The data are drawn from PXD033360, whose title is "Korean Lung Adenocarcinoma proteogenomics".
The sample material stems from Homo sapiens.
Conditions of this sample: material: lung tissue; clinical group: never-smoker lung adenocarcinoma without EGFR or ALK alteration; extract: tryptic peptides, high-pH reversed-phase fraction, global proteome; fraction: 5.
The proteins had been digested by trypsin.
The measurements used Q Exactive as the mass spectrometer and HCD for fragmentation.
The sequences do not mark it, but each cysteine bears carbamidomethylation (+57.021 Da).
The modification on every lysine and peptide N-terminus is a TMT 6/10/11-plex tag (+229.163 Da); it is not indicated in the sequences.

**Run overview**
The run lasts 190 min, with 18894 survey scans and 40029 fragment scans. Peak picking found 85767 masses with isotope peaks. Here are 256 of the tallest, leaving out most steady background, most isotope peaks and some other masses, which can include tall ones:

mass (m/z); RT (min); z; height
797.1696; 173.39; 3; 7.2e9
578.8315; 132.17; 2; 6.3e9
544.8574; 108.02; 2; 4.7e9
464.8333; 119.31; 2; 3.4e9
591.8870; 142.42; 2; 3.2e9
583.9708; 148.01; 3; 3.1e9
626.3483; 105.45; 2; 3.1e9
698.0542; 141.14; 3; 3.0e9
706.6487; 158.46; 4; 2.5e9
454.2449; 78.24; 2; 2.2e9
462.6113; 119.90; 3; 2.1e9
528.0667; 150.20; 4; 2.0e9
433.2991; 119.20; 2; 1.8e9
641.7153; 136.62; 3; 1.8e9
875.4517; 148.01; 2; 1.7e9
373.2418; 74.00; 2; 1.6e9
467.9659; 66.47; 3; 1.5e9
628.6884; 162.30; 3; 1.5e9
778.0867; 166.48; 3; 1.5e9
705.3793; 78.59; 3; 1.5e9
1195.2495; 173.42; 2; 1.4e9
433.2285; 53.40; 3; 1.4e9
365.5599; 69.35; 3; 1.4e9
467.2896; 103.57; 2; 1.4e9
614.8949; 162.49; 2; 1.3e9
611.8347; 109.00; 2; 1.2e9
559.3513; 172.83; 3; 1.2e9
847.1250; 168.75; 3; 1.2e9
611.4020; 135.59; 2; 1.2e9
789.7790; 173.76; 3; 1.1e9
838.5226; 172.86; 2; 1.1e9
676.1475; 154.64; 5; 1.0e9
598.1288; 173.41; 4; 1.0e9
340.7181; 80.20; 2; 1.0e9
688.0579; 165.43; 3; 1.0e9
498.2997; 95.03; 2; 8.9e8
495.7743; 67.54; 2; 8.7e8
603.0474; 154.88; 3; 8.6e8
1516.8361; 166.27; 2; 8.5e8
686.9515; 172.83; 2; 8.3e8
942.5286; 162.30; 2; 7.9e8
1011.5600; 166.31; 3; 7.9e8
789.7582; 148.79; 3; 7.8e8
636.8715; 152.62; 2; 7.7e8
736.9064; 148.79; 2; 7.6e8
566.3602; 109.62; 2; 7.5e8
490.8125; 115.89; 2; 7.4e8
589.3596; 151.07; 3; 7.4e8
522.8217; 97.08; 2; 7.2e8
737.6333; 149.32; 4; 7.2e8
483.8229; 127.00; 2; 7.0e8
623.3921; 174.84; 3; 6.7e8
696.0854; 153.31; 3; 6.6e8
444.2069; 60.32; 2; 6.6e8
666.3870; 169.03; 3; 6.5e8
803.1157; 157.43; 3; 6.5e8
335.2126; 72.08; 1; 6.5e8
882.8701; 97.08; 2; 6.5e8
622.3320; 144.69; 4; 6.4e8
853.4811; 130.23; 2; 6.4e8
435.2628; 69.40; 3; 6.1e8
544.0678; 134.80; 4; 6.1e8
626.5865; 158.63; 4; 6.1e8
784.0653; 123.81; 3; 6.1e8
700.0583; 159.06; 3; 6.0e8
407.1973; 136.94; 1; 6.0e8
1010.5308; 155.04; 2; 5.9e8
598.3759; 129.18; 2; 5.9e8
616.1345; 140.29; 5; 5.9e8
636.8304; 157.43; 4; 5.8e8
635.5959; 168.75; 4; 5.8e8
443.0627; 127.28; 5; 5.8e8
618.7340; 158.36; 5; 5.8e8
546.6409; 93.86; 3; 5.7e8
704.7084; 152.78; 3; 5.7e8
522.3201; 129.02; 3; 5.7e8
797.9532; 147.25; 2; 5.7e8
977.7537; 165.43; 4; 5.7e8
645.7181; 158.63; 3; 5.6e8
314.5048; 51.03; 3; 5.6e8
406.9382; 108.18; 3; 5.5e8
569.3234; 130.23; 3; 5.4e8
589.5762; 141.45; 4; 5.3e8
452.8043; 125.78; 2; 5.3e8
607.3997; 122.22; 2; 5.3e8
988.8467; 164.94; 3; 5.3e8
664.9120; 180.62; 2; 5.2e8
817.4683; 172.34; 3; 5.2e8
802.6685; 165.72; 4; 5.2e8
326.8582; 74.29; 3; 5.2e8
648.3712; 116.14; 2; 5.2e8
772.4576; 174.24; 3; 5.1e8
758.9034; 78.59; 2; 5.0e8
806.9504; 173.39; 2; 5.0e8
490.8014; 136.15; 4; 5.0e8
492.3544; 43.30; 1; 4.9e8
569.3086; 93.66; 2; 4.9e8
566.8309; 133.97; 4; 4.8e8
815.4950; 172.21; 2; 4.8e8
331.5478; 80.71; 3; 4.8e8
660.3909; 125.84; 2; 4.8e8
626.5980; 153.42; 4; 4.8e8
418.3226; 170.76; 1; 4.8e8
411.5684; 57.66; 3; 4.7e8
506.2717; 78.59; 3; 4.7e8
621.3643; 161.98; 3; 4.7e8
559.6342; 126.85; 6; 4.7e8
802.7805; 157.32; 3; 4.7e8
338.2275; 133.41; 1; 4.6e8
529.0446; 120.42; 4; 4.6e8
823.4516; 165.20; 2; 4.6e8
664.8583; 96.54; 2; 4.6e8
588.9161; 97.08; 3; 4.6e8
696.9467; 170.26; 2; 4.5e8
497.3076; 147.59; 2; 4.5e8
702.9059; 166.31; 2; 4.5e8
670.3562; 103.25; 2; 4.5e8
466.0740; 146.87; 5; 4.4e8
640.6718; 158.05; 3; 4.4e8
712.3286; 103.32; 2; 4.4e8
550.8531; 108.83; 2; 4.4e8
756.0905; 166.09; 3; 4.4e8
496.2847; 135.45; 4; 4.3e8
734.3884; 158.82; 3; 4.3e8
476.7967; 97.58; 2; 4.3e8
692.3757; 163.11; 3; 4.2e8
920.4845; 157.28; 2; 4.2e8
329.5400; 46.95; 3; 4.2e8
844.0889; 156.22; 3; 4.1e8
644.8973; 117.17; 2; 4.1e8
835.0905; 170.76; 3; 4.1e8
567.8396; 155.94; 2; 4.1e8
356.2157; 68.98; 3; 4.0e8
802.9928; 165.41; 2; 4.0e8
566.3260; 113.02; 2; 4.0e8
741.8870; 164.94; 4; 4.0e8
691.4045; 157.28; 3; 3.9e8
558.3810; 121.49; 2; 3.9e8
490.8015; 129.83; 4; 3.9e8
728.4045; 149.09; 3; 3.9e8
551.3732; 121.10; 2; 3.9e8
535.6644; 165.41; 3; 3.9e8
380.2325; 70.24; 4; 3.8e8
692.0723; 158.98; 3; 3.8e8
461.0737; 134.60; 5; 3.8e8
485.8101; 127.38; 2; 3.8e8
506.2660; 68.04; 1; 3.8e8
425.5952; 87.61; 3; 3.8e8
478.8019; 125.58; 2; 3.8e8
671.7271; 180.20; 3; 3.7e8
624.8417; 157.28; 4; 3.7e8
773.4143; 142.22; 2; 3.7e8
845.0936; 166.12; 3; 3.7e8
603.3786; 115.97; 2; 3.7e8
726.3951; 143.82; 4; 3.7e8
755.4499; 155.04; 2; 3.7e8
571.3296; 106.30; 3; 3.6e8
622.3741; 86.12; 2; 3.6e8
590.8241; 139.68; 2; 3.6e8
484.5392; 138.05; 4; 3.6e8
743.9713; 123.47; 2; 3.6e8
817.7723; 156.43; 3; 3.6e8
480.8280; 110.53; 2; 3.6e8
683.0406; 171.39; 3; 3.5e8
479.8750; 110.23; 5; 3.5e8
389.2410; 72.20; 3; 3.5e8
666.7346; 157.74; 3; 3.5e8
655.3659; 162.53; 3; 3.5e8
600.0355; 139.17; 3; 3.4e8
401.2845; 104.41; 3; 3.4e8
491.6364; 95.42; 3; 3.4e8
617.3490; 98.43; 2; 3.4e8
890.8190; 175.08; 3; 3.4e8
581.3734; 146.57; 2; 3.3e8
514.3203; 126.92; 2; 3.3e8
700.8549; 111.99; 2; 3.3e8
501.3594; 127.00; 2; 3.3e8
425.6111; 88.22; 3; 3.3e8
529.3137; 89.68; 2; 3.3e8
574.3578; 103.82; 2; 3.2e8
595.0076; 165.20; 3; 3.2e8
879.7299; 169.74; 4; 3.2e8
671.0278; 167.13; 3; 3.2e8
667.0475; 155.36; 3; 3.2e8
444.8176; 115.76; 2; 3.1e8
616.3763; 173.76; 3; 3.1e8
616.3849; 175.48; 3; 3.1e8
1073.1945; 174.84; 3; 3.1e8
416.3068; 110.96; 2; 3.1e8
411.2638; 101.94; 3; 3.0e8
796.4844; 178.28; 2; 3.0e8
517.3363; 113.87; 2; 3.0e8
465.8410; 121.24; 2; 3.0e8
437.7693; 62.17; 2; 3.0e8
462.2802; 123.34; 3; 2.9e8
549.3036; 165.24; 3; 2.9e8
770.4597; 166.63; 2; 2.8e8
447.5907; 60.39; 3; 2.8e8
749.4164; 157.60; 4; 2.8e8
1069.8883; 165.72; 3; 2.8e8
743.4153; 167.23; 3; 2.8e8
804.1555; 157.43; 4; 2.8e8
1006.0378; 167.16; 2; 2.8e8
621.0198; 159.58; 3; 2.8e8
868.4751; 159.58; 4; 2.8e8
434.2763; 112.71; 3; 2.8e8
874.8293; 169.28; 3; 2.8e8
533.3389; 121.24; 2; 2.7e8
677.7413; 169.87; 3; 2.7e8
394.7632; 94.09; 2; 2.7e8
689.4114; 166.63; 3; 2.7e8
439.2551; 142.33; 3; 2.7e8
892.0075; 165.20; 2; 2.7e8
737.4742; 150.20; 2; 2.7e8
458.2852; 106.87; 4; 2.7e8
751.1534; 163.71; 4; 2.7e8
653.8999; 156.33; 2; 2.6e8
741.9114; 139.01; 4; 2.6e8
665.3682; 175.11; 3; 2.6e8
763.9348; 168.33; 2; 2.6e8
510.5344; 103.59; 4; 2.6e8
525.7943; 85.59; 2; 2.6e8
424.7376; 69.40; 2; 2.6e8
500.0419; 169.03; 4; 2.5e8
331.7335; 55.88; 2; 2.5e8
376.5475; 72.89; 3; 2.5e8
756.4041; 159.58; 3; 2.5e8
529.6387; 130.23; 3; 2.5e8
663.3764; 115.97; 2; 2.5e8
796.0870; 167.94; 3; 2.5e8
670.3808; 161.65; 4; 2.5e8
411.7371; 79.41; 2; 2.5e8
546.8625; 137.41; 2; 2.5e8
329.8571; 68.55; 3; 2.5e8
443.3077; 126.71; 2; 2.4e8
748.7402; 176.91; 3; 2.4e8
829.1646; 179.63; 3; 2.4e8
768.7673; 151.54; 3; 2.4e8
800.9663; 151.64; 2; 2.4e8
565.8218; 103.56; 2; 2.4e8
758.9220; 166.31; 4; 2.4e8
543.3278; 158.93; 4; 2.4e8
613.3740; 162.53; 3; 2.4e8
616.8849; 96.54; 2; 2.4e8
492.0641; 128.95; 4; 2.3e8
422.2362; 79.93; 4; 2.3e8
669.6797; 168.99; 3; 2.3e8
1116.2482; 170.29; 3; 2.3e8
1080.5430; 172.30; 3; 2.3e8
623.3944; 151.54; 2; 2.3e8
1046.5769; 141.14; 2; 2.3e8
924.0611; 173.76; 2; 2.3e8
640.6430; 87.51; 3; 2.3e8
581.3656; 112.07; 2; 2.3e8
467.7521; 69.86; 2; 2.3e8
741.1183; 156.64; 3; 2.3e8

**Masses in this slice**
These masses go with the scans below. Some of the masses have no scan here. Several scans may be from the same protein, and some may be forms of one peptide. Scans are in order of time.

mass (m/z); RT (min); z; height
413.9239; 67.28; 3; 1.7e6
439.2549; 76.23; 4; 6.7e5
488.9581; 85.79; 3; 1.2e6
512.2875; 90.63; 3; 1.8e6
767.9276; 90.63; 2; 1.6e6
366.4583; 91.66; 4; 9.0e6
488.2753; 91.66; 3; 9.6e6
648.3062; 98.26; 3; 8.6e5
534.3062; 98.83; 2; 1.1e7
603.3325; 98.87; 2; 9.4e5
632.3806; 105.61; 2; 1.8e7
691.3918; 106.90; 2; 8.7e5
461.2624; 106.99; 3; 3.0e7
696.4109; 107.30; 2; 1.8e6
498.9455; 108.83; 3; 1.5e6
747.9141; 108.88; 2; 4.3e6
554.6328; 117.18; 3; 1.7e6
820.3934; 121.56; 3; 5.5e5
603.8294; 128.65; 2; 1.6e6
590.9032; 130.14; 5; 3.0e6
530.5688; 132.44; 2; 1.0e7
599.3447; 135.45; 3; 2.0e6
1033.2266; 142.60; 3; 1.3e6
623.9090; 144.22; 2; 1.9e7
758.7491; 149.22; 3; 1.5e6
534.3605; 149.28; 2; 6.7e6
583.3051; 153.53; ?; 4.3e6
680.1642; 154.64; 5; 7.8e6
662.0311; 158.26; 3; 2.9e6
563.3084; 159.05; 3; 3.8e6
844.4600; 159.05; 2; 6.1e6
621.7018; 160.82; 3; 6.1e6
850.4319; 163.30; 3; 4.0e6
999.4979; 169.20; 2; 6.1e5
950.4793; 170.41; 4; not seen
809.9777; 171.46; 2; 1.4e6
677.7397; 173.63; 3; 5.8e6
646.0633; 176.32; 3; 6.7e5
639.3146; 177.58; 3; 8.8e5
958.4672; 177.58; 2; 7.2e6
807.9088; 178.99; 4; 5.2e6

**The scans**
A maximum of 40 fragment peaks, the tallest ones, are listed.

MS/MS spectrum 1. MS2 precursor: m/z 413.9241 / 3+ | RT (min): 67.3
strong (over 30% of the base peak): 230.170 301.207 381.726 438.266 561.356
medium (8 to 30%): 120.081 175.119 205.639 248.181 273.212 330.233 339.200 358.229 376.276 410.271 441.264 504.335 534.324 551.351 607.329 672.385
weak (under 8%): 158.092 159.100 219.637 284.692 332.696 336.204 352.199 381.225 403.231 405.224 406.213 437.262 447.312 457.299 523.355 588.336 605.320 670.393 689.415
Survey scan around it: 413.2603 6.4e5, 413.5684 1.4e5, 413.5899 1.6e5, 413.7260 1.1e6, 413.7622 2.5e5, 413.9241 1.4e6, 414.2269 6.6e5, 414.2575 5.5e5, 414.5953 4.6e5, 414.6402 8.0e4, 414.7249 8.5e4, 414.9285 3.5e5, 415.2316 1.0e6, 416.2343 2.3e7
Sequence: AHLQGGAK
Assignment confidence: 0.99
From: Glyceraldehyde-3-phosphate dehydrogenase (GAPDH, P04406)
Annotation:
219.637 → b2^2
230.170 → tag ion
273.212 → a1
301.207 → b1
376.276 → y1
410.271 → a2
438.266 → b2
447.312 → y2
504.335 → y3
523.355 → a3
551.351 → b3
561.356 → y4
672.385 → y5-NH3
689.415 → y5

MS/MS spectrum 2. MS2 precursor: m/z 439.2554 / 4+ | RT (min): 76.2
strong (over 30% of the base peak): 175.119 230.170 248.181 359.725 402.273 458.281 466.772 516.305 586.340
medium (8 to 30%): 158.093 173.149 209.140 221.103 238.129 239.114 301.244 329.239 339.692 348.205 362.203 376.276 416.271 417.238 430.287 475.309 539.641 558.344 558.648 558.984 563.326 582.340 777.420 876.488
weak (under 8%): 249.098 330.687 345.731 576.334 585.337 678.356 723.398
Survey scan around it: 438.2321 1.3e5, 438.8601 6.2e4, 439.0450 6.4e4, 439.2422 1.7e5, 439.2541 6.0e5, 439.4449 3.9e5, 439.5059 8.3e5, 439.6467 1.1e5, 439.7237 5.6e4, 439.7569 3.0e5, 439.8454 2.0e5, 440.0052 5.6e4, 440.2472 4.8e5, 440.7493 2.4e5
Sequence: VEQHVVDGKER
Assignment confidence: 0.99
From: RNA-splicing ligase RtcB homolog (RTCB, Q9Y3I0)
Annotation:
158.093 → y1-NH3
175.119 → y1
230.170 → tag ion
301.244 → a1
329.239 → b1
359.725 → y4^2
362.203 → b4^2
417.238 → y5^2
430.287 → a2
458.281 → b2
466.772 → y6^2
516.305 → y7^2
558.344 → a3
585.337 → precursor^3
586.340 → b3
723.398 → b4

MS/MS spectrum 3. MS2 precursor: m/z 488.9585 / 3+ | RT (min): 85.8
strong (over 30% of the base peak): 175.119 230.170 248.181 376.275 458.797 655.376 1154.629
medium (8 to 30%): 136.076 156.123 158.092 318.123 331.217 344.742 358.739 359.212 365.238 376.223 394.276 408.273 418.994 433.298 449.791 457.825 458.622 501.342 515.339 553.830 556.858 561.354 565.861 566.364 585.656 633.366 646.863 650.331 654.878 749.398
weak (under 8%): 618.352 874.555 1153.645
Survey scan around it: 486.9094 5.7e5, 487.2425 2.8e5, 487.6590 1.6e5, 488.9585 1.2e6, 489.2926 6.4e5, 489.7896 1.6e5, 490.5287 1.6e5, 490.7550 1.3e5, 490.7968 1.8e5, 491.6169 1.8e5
Sequence: EKVTITCR
Assignment confidence: 0.99
From: Immunoglobulin kappa variable 6D-21 (IGKV6D-21, A0A0A0MT36) (or a close relative)
Annotation:
158.092 → y1-NH3
175.119 → y1
230.170 → tag ion
318.123 → y2-NH3
331.217 → a1
358.739 → b2^2
359.212 → b1
408.273 → b3^2
449.791 → b4-H2O^2
458.797 → b4^2
515.339 → b5^2
553.830 → y7^2
556.858 → b6-H2O^2
565.861 → b6^2
566.364 → b6^2 iso1
650.331 → y5
749.398 → y6

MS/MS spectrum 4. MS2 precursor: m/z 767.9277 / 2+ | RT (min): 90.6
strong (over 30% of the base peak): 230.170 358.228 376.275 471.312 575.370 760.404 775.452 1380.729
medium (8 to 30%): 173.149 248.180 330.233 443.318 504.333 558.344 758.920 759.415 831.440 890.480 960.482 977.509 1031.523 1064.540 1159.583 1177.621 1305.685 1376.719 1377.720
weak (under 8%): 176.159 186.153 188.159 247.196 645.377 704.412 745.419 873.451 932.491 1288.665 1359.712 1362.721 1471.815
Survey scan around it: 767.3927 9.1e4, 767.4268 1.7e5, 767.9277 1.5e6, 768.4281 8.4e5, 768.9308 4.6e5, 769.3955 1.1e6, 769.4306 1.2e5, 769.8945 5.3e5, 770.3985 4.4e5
Sequence: QLSSDAEAQK
Assignment confidence: 0.99
From: TP53-binding protein 1 (TP53BP1, Q12888)
Annotation:
230.170 → tag ion
330.233 → a1
358.228 → b1
376.275 → y1
443.318 → a2
471.312 → b2
504.333 → y2
558.344 → b3
575.370 → y3
645.377 → b4
704.412 → y4
758.920 → precursor-H2O^2
759.415 → precursor-NH3^2
760.404 → b5
775.452 → y5
831.440 → b6
873.451 → y6-NH3
890.480 → y6
932.491 → a7
960.482 → b7
977.509 → y7
1031.523 → b8
1064.540 → y8
1159.583 → b9
1177.621 → y9

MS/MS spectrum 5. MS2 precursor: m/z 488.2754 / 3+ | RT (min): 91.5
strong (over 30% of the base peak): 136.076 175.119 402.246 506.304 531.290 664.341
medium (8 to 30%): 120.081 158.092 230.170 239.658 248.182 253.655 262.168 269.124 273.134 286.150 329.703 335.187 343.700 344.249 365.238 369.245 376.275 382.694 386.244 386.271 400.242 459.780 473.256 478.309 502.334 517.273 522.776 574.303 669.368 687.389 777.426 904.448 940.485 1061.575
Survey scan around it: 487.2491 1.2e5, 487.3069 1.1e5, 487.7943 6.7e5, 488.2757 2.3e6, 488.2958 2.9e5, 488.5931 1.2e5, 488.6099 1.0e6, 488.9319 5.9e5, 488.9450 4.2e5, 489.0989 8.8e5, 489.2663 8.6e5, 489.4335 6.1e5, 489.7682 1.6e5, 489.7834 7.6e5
Sequence: RHYLFDVQR
Assignment confidence: 0.99
From: ATP synthase peripheral stalk subunit b, mitochondrial (ATP5PB, P24539)
Annotation:
120.081 → immonium F
136.076 → immonium Y
158.092 → y1-NH3
175.119 → y1
230.170 → tag ion
253.655 → b2-NH3^2
262.168 → b2^2
286.150 → y2-NH3
335.187 → b3-NH3^2
343.700 → b3^2
386.271 → b1
400.242 → b4^2
402.246 → y3
506.304 → b2-NH3
517.273 → y4
522.776 → b6-NH3^2
531.290 → b6^2
664.341 → y5
669.368 → b3-NH3
777.426 → y6
940.485 → y7
1061.575 → b6

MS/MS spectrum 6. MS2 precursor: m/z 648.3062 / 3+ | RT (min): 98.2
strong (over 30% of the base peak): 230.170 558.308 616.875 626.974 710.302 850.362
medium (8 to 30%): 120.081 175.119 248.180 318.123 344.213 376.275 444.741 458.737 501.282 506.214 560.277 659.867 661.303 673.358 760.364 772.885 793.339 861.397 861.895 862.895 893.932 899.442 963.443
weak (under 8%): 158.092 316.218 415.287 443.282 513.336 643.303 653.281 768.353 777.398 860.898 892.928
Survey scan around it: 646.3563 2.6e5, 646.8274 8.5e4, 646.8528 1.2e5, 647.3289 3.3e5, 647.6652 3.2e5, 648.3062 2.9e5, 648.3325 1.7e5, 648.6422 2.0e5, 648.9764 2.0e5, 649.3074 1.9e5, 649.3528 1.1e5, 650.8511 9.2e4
Sequence: NVDSDRLGM[+15.9949]GFGNCR
Assignment confidence: 0.99
From: ADP-ribosylation factor GTPase-activating protein 3 (ARFGAP3, Q9NP61)
Annotation:
120.081 → immonium F
158.092 → y1-NH3
175.119 → y1
230.170 → tag ion
316.218 → a1
318.123 → y2-NH3
344.213 → b1
415.287 → a2
443.282 → b2
458.737 → b6^2
506.214 → y4
558.308 → b3
626.974 → precursor-CH4SO^3
653.281 → y5
710.302 → y6
760.364 → b5
793.339 → y7-CH4SO
850.362 → y8-CH4SO
899.442 → b6-NH3
963.443 → y9-CH4SO

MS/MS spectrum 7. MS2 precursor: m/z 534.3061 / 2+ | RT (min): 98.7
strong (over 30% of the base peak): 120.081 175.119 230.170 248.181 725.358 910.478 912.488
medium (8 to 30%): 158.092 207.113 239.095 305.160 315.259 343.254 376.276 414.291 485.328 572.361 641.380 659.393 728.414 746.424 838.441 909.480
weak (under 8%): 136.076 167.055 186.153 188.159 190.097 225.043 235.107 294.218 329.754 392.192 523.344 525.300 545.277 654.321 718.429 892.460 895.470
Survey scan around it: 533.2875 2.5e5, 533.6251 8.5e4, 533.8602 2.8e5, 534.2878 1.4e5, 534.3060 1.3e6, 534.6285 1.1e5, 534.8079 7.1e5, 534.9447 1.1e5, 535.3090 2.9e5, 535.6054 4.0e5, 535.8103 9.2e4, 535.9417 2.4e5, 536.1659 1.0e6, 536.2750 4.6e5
Sequence: IAASSSFR
Assignment confidence: 0.99
From: Endophilin-A2 (SH3GL1, Q99961)
Annotation:
120.081 → immonium F
158.092 → y1-NH3
175.119 → y1
207.113 → SF-CO internal
230.170 → tag ion
235.107 → SF internal
305.160 → y2-NH3
315.259 → a1
343.254 → b1
392.192 → y3-NH3
414.291 → b2
485.328 → b3
525.300 → precursor-H2O^2
572.361 → b4
641.380 → b5-H2O
654.321 → y6
659.393 → b5
718.429 → a6
725.358 → y7
728.414 → b6-H2O
746.424 → b6

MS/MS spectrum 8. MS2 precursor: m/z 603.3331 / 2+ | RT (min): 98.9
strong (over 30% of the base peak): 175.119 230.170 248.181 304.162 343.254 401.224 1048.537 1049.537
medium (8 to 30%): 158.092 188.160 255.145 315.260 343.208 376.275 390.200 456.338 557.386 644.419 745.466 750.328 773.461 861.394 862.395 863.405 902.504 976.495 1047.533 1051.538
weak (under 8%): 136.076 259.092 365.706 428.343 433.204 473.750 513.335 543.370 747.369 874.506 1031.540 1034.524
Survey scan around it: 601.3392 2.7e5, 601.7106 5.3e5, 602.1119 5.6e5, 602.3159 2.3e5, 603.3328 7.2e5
Sequence: LITSEEER
Assignment confidence: 0.99
From: TP53-binding protein 1 (TP53BP1, Q12888)
Annotation:
158.092 → y1-NH3
175.119 → y1
230.170 → tag ion
259.092 → EE internal
304.162 → y2
315.260 → a1
343.254 → b1
428.343 → a2
433.204 → y3
456.338 → b2
557.386 → b3
644.419 → b4
745.466 → a5
750.328 → y6
773.461 → b5
863.405 → y7
874.506 → a6
902.504 → b6
1031.540 → b7

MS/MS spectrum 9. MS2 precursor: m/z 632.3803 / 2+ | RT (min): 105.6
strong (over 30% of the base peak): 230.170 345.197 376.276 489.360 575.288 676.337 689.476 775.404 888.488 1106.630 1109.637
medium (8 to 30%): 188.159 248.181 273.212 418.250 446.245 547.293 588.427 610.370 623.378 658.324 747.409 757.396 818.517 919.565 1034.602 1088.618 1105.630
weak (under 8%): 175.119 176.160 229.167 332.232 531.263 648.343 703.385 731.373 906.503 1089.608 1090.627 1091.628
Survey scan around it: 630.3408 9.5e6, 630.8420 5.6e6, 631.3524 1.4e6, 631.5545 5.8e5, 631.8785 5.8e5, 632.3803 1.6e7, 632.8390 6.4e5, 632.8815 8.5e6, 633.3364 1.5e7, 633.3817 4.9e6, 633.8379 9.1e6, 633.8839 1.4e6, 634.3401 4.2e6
Sequence: DTETVLK
Assignment confidence: 0.99
From: ADP-ribosylation factor GTPase-activating protein 3 (ARFGAP3, Q9NP61)
Annotation:
230.170 → tag ion
345.197 → b1
376.276 → y1
418.250 → a2
446.245 → b2
489.360 → y2
547.293 → a3
575.288 → b3
588.427 → y3
623.378 → precursor-H2O^2
648.343 → a4
658.324 → b4-H2O
676.337 → b4
689.476 → y4
747.409 → a5
757.396 → b5-H2O
775.404 → b5
818.517 → y5
888.488 → b6
919.565 → y6

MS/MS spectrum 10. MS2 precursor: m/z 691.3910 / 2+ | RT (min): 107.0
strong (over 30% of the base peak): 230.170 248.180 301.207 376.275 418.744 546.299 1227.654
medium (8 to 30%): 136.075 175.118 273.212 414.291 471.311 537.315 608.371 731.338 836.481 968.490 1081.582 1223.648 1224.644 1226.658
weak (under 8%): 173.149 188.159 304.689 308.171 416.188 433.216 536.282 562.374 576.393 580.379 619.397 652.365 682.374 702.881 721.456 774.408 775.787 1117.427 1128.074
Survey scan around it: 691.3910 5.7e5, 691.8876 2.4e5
Sequence: ALGHLDLSGNR
Assignment confidence: 0.99
From: Leucine-rich alpha-2-glycoprotein (LRG1, P02750)
Annotation:
175.118 → y1
230.170 → tag ion
273.212 → a1
301.207 → b1
308.171 → LGH internal
414.291 → b2
416.188 → y4-NH3
418.744 → b6^2
433.216 → y4
471.311 → b3
546.299 → y5
580.379 → a4
608.371 → b4
721.456 → b5
774.408 → y7
836.481 → b6
968.490 → y9
1081.582 → y10

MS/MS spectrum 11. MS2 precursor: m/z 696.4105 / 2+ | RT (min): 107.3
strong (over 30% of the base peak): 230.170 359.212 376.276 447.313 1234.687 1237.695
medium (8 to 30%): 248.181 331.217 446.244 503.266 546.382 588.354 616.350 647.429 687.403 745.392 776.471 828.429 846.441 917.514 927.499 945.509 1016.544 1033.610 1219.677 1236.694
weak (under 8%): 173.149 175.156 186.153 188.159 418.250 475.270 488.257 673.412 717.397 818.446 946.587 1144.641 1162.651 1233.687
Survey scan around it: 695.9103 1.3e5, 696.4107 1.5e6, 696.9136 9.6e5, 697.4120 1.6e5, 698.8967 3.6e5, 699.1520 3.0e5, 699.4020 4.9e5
Sequence: ESGLETVAK
Assignment confidence: 0.99
From: Glucose-6-phosphate exchanger SLC37A2 (SLC37A2, Q8TED4)
Annotation:
230.170 → tag ion
331.217 → a1
359.212 → b1
376.276 → y1
418.250 → a2
446.244 → b2
447.313 → y2
475.270 → a3
503.266 → b3
546.382 → y3
588.354 → a4
616.350 → b4
647.429 → y4
687.403 → precursor-H2O^2
717.397 → a5
745.392 → b5
776.471 → y5
818.446 → a6
828.429 → b6-H2O
846.441 → b6
917.514 → a7
927.499 → b7-H2O
945.509 → b7
1016.544 → b8
1033.610 → y8

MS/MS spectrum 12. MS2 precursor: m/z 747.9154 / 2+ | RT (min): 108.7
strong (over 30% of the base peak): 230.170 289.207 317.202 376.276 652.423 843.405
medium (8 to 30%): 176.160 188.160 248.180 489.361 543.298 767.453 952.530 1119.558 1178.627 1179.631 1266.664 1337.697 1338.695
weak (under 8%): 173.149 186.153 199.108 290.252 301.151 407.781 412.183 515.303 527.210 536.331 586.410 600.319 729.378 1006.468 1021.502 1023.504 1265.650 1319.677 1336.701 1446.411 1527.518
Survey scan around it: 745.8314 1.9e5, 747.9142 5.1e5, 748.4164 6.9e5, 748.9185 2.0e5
Sequence: SPEGQDYLK
Assignment confidence: 0.99
From: RNA-splicing ligase RtcB homolog (RTCB, Q9Y3I0)
Annotation:
230.170 → tag ion
289.207 → a1
317.202 → b1
376.276 → y1
412.183 → PEGQ internal
489.361 → y2
515.303 → a3
527.210 → PEGQD internal
543.298 → b3
600.319 → b4
652.423 → y3
767.453 → y4
843.405 → b6
952.530 → y6
1006.468 → b7
1119.558 → b8
1178.627 → y8
1179.631 → y8 iso1

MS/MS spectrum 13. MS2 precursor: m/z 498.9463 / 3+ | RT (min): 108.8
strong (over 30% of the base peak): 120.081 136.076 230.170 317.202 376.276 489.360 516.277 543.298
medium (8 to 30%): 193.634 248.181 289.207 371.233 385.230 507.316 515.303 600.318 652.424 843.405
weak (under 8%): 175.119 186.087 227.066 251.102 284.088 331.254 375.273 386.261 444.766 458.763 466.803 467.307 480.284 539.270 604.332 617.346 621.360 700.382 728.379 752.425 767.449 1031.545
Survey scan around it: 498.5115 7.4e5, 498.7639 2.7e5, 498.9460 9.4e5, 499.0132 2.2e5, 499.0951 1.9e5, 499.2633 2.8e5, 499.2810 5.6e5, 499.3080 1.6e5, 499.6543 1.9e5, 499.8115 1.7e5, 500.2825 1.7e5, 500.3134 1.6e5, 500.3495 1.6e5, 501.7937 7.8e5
The same neutral mass as scan 12, at another charge and at about the same time. Shared peaks include that scan's b1, b3, b4, b6, y1, y2, y3 and y4.
Sequence: SPEGQDYLK
Assignment confidence: 0.99
From: RNA-splicing ligase RtcB homolog (RTCB, Q9Y3I0)
Annotation:
136.076 → immonium Y
186.087 → GQ internal
230.170 → tag ion
289.207 → a1
317.202 → b1
376.276 → y1
386.261 → a2
489.360 → y2
515.303 → a3
543.298 → b3
600.318 → b4
652.424 → y3
700.382 → a5
728.379 → b5
767.449 → y4
843.405 → b6

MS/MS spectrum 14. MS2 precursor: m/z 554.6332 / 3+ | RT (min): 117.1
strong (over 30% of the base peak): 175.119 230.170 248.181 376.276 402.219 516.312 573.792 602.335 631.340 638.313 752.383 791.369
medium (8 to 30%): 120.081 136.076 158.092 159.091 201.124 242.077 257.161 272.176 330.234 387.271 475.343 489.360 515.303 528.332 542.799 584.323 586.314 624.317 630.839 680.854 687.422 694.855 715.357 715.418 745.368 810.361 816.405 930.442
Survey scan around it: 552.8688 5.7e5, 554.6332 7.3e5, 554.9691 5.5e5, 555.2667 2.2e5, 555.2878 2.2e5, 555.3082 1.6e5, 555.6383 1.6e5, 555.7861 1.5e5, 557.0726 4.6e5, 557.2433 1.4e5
Sequence: GDLSLRCDELVR
Assignment confidence: 0.99
From: Tumor-associated calcium signal transducer 2 (TACSTD2, P09758)
Annotation:
158.092 → y1-NH3
175.119 → y1
201.124 → LS internal
230.170 → tag ion
257.161 → y2-NH3
387.271 → y3
402.219 → b2
515.303 → b3
516.312 → y4
573.792 → b8^2
584.323 → b4-H2O
602.335 → b4
630.839 → y10^2
631.340 → y5
638.313 → b9^2
687.422 → a5
694.855 → b10^2
715.418 → b5
791.369 → y6
930.442 → y7-NH3

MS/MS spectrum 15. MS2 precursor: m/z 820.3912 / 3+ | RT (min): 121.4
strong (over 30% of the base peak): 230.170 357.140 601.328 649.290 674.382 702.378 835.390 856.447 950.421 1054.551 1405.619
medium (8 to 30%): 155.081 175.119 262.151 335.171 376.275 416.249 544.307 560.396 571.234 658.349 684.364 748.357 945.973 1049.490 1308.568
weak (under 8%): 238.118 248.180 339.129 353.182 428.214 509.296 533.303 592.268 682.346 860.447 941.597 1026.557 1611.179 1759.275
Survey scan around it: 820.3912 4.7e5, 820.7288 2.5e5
Sequence: WQGTPGPTPGSDVDSVGGGSESR
Assignment confidence: 0.99
From: GEM-interacting protein (GMIP, Q9P107)
Annotation:
155.081 → PG internal
175.119 → y1
230.170 → tag ion
262.151 → y2
353.182 → TPGP internal
357.140 → PGSD internal
416.249 → b1
544.307 → b2
571.234 → PGSDVD internal
592.268 → y6
601.328 → b3
649.290 → y7
674.382 → a4
684.364 → b4-H2O
702.378 → b4
748.357 → y8
835.390 → y9
856.447 → b6
950.421 → y10
1026.557 → a8
1049.490 → y11
1054.551 → b8
1308.568 → y14
1405.619 → y15

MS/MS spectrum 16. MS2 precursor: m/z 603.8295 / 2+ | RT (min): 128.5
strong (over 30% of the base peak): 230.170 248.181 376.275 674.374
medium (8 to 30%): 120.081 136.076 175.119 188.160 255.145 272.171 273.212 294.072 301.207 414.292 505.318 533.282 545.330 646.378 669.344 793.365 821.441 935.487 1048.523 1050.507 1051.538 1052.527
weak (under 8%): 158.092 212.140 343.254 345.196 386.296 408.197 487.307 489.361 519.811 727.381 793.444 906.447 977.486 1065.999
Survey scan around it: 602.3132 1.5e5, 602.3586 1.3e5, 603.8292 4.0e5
Sequence: AIMEFNPR
Assignment confidence: 0.99
From: Integrin alpha-M (ITGAM, P11215)
Annotation:
120.081 → immonium F
158.092 → y1-NH3
175.119 → y1
230.170 → tag ion
255.145 → y2-NH3
272.171 → y2
273.212 → a1
301.207 → b1
386.296 → a2
414.292 → b2
533.282 → y4
545.330 → b3
646.378 → a4
674.374 → b4
793.365 → y6
793.444 → a5
821.441 → b5
906.447 → y7
935.487 → b6

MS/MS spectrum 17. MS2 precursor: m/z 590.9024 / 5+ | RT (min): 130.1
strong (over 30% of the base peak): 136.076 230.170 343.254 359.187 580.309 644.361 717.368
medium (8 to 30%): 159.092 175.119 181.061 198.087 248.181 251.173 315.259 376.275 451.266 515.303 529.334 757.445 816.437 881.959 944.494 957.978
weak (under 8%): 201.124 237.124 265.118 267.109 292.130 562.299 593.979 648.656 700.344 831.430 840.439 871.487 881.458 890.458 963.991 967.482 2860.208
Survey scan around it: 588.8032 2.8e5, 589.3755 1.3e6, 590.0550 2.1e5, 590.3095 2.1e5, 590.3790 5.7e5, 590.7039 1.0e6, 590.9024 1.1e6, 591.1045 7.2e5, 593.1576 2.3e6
Sequence: IWDLNM[+15.9949]ENRPVETYQVHEYLR
Assignment confidence: 0.99
From: Serine/threonine-protein phosphatase 2A 55 kDa regulatory subunit B alpha isoform (PPP2R2A, P63151)
Annotation:
136.076 → immonium Y
159.092 → immonium W
175.119 → y1
230.170 → tag ion
237.124 → TY-CO internal
265.118 → TY internal
267.109 → HE internal
292.130 → YQ internal
315.259 → a1
343.254 → b1
359.187 → y5^2
451.266 → y3
529.334 → b2
562.299 → y4-H2O
580.309 → y4
644.361 → b3
700.344 → y5-NH3
717.368 → y5
757.445 → b4
816.437 → y6
871.487 → b5
944.494 → y7
957.978 → y15-H2O^2

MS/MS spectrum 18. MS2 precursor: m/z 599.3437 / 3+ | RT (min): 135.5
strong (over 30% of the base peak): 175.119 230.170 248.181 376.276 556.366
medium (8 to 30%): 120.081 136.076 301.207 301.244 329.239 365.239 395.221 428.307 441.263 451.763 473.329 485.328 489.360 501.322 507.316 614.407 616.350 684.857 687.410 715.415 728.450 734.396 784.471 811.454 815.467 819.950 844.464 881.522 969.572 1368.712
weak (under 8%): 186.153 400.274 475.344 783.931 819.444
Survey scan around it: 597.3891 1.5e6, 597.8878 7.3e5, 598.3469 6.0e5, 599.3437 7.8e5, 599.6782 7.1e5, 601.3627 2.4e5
Sequence: ASVEVEAPPSVVLNR
Assignment confidence: 0.99
From: StAR-related lipid transfer protein 13 (STARD13, Q9Y3M8)
Annotation:
175.119 → y1
230.170 → tag ion
301.207 → b1
441.263 → y8^2
501.322 → y4
616.350 → b4
687.410 → y6
715.415 → b5
784.471 → y7
844.464 → b6
881.522 → y8

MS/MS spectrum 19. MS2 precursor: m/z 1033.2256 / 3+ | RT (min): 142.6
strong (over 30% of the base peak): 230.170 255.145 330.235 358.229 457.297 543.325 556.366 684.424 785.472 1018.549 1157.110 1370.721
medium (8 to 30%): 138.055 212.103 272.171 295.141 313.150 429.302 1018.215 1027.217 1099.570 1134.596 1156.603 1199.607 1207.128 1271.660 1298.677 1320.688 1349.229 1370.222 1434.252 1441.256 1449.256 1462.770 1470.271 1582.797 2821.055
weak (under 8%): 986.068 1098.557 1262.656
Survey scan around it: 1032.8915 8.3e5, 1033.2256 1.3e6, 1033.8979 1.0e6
Sequence: QVVQTPNTVLSTPFRTPSNGAEGLTPR at M+1
Assignment confidence: 0.90
From: Cell division cycle 5-like protein (CDC5L, Q99459)
Annotation:
212.103 → PN internal
230.170 → tag ion
255.145 → y2-NH3
272.171 → y2
295.141 → TPN-H2O internal
313.150 → TPN internal
330.235 → a1
358.229 → b1
429.302 → a2
457.297 → b2
543.325 → y5
556.366 → b3
684.424 → b4
785.472 → b5
1027.217 → precursor-NH3^3
1098.557 → y11
1099.570 → y21-NH3^2
1156.603 → y22^2
1157.110 → y22^2 iso1
1199.607 → y12
1207.128 → y23^2
1320.688 → y25^2
1370.222 → y26^2
1370.721 → y26^2 iso1
1582.797 → y15-NH3

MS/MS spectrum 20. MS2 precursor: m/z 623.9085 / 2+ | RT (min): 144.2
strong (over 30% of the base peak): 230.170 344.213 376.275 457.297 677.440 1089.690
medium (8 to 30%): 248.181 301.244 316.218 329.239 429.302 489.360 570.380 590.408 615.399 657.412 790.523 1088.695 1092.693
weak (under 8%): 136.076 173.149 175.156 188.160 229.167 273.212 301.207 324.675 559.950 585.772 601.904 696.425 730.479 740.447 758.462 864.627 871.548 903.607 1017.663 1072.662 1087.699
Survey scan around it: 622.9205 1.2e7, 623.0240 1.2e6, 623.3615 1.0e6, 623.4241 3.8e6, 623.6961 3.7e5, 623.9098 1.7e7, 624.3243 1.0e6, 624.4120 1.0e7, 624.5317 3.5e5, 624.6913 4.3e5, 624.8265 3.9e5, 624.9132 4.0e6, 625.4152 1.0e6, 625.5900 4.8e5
Sequence: NLISTLK
Assignment confidence: 0.50
Next best: NIISTLK (0.35); NLLSTLK (0.10)
Leucine and isoleucine cannot be told apart here.
From: Dystonin (DST, Q03001) (or a close relative)
Annotation under the best match:
230.170 → tag ion
316.218 → a1
344.213 → b1
376.275 → y1
429.302 → a2
457.297 → b2
489.360 → y2
570.380 → b3
590.408 → y3
615.399 → precursor-NH3^2
657.412 → b4
677.440 → y4
740.447 → b5-H2O
758.462 → b5
790.523 → y5
871.548 → b6
903.607 → y6

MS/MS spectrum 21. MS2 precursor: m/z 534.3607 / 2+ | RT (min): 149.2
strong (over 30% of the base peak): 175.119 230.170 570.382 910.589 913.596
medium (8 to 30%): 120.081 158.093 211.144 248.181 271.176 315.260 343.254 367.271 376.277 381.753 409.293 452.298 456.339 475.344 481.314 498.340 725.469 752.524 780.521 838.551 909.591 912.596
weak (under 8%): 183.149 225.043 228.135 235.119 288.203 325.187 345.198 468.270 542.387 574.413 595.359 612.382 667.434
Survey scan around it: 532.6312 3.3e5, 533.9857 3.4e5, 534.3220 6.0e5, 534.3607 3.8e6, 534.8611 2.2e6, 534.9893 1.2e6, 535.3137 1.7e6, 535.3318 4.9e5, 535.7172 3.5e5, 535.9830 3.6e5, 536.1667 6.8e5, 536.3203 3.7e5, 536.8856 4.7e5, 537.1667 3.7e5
Sequence: LLNPLIR
Assignment confidence: 0.99
From: Intron Large complex component GCFC2 (GCFC2, P16383)
Annotation:
158.093 → y1-NH3
175.119 → y1
183.149 → PL-CO internal
211.144 → PL internal
228.135 → LN internal
230.170 → tag ion
271.176 → y2-NH3
288.203 → y2
315.260 → a1
325.187 → LNP internal
343.254 → b1
456.339 → b2
481.314 → y4-NH3
498.340 → y4
542.387 → a3
570.382 → b3
595.359 → y5-NH3
612.382 → y5
667.434 → b4
725.469 → y6
752.524 → a5
780.521 → b5

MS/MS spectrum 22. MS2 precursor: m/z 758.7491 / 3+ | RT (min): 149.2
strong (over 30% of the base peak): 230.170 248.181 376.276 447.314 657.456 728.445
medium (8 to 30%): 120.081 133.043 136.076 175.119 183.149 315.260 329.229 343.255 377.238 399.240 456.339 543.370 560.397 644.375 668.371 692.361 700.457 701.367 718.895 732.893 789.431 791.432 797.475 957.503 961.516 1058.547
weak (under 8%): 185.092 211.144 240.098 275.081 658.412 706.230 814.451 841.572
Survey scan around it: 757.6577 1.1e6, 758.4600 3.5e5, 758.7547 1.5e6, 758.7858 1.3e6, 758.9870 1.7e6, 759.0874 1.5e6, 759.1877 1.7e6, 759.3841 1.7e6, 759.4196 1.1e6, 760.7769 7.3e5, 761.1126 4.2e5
Sequence: IISNAS[-18.0106]CTTNCLAPLAK
Assignment confidence: 0.90
From: Glyceraldehyde-3-phosphate dehydrogenase (GAPDH, P04406)
Annotation:
133.043 → immonium C(cam)
183.149 → PL-CO internal
211.144 → PL internal
230.170 → tag ion
275.081 → NC internal
315.260 → a1
329.229 → y4^2
343.255 → b1
376.276 → y1
447.314 → y2
456.339 → b2
543.370 → b3
560.397 → y3
657.456 → y4
700.457 → a5
728.445 → b5
797.475 → b6
841.572 → y6
957.503 → b7
1058.547 → b8

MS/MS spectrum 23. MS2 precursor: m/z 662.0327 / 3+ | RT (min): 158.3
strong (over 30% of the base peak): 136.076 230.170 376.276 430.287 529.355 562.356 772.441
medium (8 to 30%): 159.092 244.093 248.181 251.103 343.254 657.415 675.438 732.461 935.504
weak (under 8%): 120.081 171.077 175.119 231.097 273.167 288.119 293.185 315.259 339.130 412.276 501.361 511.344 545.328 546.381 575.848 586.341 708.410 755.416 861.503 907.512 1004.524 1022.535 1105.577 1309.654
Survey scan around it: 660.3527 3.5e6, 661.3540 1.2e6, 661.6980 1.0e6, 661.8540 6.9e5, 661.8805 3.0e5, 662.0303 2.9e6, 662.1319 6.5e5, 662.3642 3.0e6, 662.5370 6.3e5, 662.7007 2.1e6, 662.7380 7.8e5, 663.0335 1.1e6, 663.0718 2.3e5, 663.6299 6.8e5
Sequence: LSVQDYSTEGLWK
Assignment confidence: 0.99
From: Dystonin (DST, Q03001)
Annotation:
136.076 → immonium Y
159.092 → immonium W
230.170 → tag ion
231.097 → TE internal
244.093 → QD internal
251.103 → YS internal
273.167 → y2-NH3^2
288.119 → TEG internal
315.259 → a1
343.254 → b1
376.276 → y1
412.276 → b2-H2O
430.287 → b2
501.361 → a3
511.344 → b3-H2O
529.355 → b3
545.328 → y2-NH3
562.356 → y2
657.415 → b4
675.438 → y3
732.461 → y4
755.416 → b5-NH3
772.441 → b5
861.503 → y5
907.512 → a6
935.504 → b6
1004.524 → b7-H2O
1022.535 → b7
1105.577 → b8-H2O
1309.654 → b10

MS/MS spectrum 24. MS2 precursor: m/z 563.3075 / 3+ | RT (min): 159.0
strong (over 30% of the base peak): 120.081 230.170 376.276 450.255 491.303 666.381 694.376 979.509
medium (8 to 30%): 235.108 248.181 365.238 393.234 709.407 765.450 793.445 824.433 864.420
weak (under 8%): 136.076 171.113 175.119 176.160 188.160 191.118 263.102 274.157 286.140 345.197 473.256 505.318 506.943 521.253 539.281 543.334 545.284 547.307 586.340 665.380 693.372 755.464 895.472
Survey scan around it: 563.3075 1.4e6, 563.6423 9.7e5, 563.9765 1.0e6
Sequence: YGPFVADFADK
Assignment confidence: 0.99
From: ATP synthase peripheral stalk subunit b, mitochondrial (ATP5PB, P24539)
Annotation:
120.081 → immonium F
136.076 → immonium Y
171.113 → VA internal
230.170 → tag ion
235.108 → DF-CO internal
263.102 → DF internal
286.140 → VAD internal
365.238 → a1
376.276 → y1
393.234 → b1
450.255 → b2
491.303 → y2
547.307 → b3
666.381 → a4
694.376 → b4
709.407 → y4
765.450 → a5
793.445 → b5
824.433 → y5
895.472 → y6
979.509 → b7

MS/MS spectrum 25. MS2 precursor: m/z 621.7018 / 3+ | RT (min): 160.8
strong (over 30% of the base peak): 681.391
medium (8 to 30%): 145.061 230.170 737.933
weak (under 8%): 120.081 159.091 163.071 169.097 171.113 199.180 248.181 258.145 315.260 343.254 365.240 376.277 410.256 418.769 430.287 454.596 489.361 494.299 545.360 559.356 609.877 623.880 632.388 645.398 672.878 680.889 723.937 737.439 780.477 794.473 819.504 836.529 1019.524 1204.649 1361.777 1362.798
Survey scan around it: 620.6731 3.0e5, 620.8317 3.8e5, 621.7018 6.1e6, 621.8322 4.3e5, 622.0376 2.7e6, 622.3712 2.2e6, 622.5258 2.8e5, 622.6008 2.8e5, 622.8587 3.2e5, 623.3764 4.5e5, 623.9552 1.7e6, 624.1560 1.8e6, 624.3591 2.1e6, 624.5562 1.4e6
Sequence: LSLHRPALEDLLLGS
Assignment confidence: 0.99
From: Immunoglobulin heavy constant alpha 1 (IGHA1, P01876) (or a close relative)
Annotation:
145.061 → y2-H2O
163.071 → y2
169.097 → PA internal
171.113 → LG internal
230.170 → tag ion
258.145 → y3-H2O
315.260 → a1
343.254 → b1
410.256 → b5-NH3^2
418.769 → b5^2
430.287 → b2
494.299 → b7-NH3^2
559.356 → b8^2
623.880 → b9^2
672.878 → b10-NH3^2
681.391 → b10^2
737.933 → b11^2
794.473 → b12^2
819.504 → b5-NH3
836.529 → b5
1361.777 → b10

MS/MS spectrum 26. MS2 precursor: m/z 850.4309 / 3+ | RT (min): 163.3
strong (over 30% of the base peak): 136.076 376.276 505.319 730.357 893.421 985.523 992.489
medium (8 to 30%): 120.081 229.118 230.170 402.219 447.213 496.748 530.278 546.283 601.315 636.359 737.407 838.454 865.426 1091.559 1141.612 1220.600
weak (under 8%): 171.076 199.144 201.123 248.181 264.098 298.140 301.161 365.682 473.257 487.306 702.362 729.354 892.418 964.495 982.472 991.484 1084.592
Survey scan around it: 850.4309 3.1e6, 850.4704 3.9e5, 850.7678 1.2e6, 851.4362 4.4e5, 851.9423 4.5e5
Sequence: GDAGAEYVVESTGVFTTMEK
Assignment confidence: 0.99
From: Glyceraldehyde-3-phosphate dehydrogenase (GAPDH, P04406)
Annotation:
120.081 → immonium F
136.076 → immonium Y
199.144 → VV internal
201.123 → VE-CO internal
229.118 → VE internal
230.170 → tag ion
376.276 → y1
402.219 → b2
473.257 → b3
487.306 → y2-H2O
505.319 → y2
530.278 → b4
601.315 → b5
636.359 → y3
702.362 → a6
730.357 → b6
737.407 → y4
838.454 → y5
865.426 → a7
893.421 → b7
964.495 → a8
985.523 → y6
992.489 → b8
1084.592 → y7
1091.559 → b9
1141.612 → y8
1220.600 → b10

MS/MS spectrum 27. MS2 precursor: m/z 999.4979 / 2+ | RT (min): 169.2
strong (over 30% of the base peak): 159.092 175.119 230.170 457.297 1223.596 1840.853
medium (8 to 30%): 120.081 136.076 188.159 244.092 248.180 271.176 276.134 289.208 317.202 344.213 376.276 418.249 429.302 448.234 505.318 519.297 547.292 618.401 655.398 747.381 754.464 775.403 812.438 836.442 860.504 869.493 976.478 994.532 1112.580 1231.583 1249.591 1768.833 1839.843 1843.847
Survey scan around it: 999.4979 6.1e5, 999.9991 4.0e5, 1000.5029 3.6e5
Sequence: STELDSNWSWFQLR
Assignment confidence: 0.99
From: ADP-ribosylation factor GTPase-activating protein 3 (ARFGAP3, Q9NP61)
Annotation:
120.081 → immonium F
159.092 → immonium W
175.119 → y1
230.170 → tag ion
271.176 → y2-NH3
289.208 → a1
317.202 → b1
418.249 → b2
519.297 → a3
547.292 → b3
775.403 → b5
836.442 → y6
976.478 → b7
1223.596 → y9
1231.583 → b9-H2O
1249.591 → b9

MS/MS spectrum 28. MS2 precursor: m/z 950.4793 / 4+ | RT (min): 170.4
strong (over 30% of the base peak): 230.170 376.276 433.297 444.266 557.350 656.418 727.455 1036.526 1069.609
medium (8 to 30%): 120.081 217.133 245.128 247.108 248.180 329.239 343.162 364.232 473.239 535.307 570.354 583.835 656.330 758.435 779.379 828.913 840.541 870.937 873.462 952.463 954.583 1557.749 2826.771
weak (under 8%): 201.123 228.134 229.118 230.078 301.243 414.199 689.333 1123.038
Sequence: VDIVAINDPFIDLNYM[+15.9949]VYM[+15.9949]FQYDSTHGK
Assignment confidence: 0.98
From: Glyceraldehyde-3-phosphate dehydrogenase (GAPDH, P04406)
Annotation:
120.081 → immonium F
201.123 → DI-CO internal
217.133 → PF-CO internal
228.134 → IN internal
229.118 → DI internal
230.078 → ND internal
230.170 → tag ion
245.128 → PF internal
301.243 → a1
329.239 → b1
343.162 → IND internal
376.276 → y1
414.199 → AIND internal
433.297 → y2
444.266 → b2
473.239 → DPFI internal
557.350 → b3
570.354 → y3
656.330 → y9^2
656.418 → b4
727.455 → b5
758.435 → y5
840.541 → b6
873.462 → y6
954.583 → b7
1036.526 → y7
1069.609 → b8
1557.749 → y11-CH4SO

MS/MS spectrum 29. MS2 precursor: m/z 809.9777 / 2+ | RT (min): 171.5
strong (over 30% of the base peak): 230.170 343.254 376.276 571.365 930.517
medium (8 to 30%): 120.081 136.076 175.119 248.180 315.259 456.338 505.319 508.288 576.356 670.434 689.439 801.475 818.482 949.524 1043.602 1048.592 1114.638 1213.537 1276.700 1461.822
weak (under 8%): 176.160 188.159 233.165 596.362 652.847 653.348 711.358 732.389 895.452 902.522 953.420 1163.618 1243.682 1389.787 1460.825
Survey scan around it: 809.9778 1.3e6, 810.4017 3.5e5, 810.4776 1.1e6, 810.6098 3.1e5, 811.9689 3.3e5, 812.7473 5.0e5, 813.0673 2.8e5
Sequence: LLDVMELAEK
Assignment confidence: 0.99
From: Dystonin (DST, Q03001)
Annotation:
230.170 → tag ion
315.259 → a1
343.254 → b1
376.276 → y1
456.338 → b2
505.319 → y2
571.365 → b3
576.356 → y3
670.434 → b4
689.439 → y4
801.475 → b5
818.482 → y5
902.522 → a6
930.517 → b6
949.524 → y6
1043.602 → b7
1048.592 → y7
1114.638 → b8
1163.618 → y8
1243.682 → b9
1276.700 → y9

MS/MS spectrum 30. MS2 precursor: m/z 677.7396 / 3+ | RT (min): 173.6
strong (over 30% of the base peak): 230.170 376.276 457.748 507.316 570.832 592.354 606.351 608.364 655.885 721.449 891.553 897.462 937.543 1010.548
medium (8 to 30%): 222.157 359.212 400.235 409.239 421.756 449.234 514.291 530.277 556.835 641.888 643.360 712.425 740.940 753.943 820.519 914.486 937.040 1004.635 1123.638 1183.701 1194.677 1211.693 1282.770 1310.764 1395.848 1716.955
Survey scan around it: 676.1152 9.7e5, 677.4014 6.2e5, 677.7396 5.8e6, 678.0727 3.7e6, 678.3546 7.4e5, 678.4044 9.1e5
Sequence: ENGLRDILAVLTMK
Assignment confidence: 0.99
From: Heat shock 70 kDa protein 14 (HSPA14, Q0VDF9)
Annotation:
230.170 → tag ion
359.212 → b1
376.276 → y1
400.235 → b5^2
449.234 → b6-NH3^2
457.748 → b6^2
507.316 → y2
514.291 → b7^2
530.277 → b3
570.832 → b8^2
606.351 → b9^2
608.364 → y3
643.360 → b4
655.885 → b10^2
712.425 → b11^2
721.449 → y4
753.943 → b12-H2O^2
820.519 → y5
891.553 → y6
897.462 → b6-NH3
914.486 → b6
1004.635 → y7
1010.548 → b7-NH3
1123.638 → b8-NH3
1183.701 → a9
1194.677 → b9-NH3
1211.693 → b9
1282.770 → a10
1310.764 → b10

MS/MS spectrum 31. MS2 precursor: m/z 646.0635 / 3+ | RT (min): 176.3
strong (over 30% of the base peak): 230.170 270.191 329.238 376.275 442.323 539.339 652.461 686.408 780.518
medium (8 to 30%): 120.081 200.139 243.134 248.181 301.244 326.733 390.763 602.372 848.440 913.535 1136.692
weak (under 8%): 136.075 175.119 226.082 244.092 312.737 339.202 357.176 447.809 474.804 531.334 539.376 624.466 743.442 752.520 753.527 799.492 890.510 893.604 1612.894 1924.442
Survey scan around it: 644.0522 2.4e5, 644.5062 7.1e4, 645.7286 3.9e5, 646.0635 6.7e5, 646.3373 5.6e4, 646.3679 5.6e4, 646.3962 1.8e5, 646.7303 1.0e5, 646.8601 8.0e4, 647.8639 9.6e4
Sequence: VLPLQLENIFYK at M+1
Assignment confidence: 0.99
From: Dystonin (DST, Q03001)
Annotation:
120.081 → immonium F
136.075 → immonium Y
226.082 → EN-H2O internal
230.170 → tag ion
243.134 → LE internal
244.092 → EN internal
301.244 → a1
329.238 → b1
339.202 → PLQ internal
357.176 → LEN internal
376.275 → y1
442.323 → b2
539.339 → y2
539.376 → b3
624.466 → a4
652.461 → b4
686.408 → y3
752.520 → a5
753.527 → a5 iso1
780.518 → b5
799.492 → y4
893.604 → b6
913.535 → y5
1136.692 → b8

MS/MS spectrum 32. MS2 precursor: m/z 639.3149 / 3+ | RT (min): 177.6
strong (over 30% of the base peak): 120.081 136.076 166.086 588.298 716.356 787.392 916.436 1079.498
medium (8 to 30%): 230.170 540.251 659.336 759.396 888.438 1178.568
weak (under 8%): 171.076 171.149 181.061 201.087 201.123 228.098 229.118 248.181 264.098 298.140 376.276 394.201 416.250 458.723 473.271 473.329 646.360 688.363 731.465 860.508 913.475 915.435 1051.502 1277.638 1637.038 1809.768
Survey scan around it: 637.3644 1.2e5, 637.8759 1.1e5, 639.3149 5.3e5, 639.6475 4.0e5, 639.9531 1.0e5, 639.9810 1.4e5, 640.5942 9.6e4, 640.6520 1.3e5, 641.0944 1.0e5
Sequence: WGDAGAEYVVESTGVF
Assignment confidence: 0.99
From: Glyceraldehyde-3-phosphate dehydrogenase (GAPDH, P04406)
Annotation:
120.081 → immonium F
136.076 → immonium Y
166.086 → y1
201.087 → AE internal
201.123 → VE-CO internal
229.118 → VE internal
230.170 → tag ion
416.250 → b1
473.271 → b2
588.298 → b3
659.336 → b4
688.363 → a5
716.356 → b5
759.396 → a6
787.392 → b6
888.438 → a7
916.436 → b7
1051.502 → a8
1079.498 → b8
1178.568 → b9
1277.638 → b10

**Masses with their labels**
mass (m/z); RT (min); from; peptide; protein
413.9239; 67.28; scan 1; AHLQGGAK; GAPDH
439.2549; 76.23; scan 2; VEQHVVDGKER; RTCB
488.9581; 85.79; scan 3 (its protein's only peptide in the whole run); EKVTITCR; IGKV6D-21 (or a close relative) (rests on one peptide)
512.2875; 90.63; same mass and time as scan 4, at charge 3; QLSSDAEAQK; TP53BP1
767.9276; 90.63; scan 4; QLSSDAEAQK; TP53BP1
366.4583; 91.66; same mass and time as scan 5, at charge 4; RHYLFDVQR; ATP5PB
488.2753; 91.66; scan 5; RHYLFDVQR; ATP5PB
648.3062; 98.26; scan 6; NVDSDRLGM[+15.9949]GFGNCR; ARFGAP3
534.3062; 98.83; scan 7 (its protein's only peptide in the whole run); IAASSSFR; SH3GL1 (rests on one peptide)
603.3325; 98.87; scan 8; LITSEEER; TP53BP1
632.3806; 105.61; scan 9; DTETVLK; ARFGAP3
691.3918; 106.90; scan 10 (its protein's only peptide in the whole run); ALGHLDLSGNR; LRG1 (rests on one peptide)
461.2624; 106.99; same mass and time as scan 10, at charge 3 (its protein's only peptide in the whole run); ALGHLDLSGNR; LRG1 (rests on one peptide)
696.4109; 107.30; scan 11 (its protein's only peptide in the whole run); ESGLETVAK; SLC37A2 (rests on one peptide)
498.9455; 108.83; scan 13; SPEGQDYLK; RTCB
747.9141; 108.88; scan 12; SPEGQDYLK; RTCB
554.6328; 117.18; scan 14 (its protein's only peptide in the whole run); GDLSLRCDELVR; TACSTD2 (rests on one peptide)
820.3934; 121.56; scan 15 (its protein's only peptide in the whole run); WQGTPGPTPGSDVDSVGGGSESR; GMIP (rests on one peptide)
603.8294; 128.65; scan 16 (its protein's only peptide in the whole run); AIMEFNPR; ITGAM (rests on one peptide)
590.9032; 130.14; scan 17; IWDLNM[+15.9949]ENRPVETYQVHEYLR; PPP2R2A
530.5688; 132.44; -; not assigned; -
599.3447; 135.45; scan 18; ASVEVEAPPSVVLNR; STARD13
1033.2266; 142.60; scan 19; QVVQTPNTVLSTPFRTPSNGAEGLTPR at M+1; CDC5L
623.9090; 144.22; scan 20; NLISTLK (I or L uncertain); DST (or a close relative)
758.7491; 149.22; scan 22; IISNAS[-18.0106]CTTNCLAPLAK; GAPDH
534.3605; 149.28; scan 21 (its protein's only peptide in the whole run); LLNPLIR; GCFC2 (rests on one peptide)
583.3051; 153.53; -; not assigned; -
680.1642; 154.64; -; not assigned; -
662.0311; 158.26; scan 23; LSVQDYSTEGLWK; DST
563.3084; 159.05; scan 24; YGPFVADFADK; ATP5PB
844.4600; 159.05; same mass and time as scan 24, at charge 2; YGPFVADFADK; ATP5PB
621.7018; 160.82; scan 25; LSLHRPALEDLLLGS; IGHA1 (or a close relative)
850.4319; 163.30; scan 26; GDAGAEYVVESTGVFTTMEK; GAPDH
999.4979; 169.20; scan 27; STELDSNWSWFQLR; ARFGAP3
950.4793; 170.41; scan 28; VDIVAINDPFIDLNYM[+15.9949]VYM[+15.9949]FQYDSTHGK; GAPDH
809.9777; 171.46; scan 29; LLDVMELAEK; DST
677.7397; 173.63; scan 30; ENGLRDILAVLTMK; HSPA14
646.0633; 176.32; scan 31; VLPLQLENIFYK at M+1; DST
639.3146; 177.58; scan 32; WGDAGAEYVVESTGVF; GAPDH
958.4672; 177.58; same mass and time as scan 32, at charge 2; WGDAGAEYVVESTGVF; GAPDH
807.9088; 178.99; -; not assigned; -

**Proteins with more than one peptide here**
- Scans 1, 22, 26, 28 and 32: 5 peptides of Glyceraldehyde-3-phosphate dehydrogenase (GAPDH, P04406). These scans cover residues 28-55, 87-107, 110-117 and 146-162 of its 335 residues.
- Scans 2, 12 and 13: 2 peptides of RNA-splicing ligase RtcB homolog (RTCB, Q9Y3I0). These scans cover residues 300-308 and 358-368 of its 505 residues.
- Scans 4 and 8: 2 peptides of TP53-binding protein 1 (TP53BP1, Q12888). These scans cover residues 874-883 and 1670-1677 of its 1972 residues.
- Scans 5 and 24: 2 peptides of ATP synthase peripheral stalk subunit b, mitochondrial (ATP5PB, P24539). These scans cover residues 116-126 and 163-171 of its 256 residues.
- Scans 6, 9 and 27: 3 peptides of ADP-ribosylation factor GTPase-activating protein 3 (ARFGAP3, Q9NP61). These scans cover residues 64-77, 299-313 and 386-392 of its 516 residues.
- Scans 20, 23, 29 and 31: 4 peptides of Dystonin (DST, Q03001). These scans cover residues 1210-1216, 3273-3284, 5636-5648 and 6153-6162 of its 7570 residues. 1 of the peptides could also come from a close relative.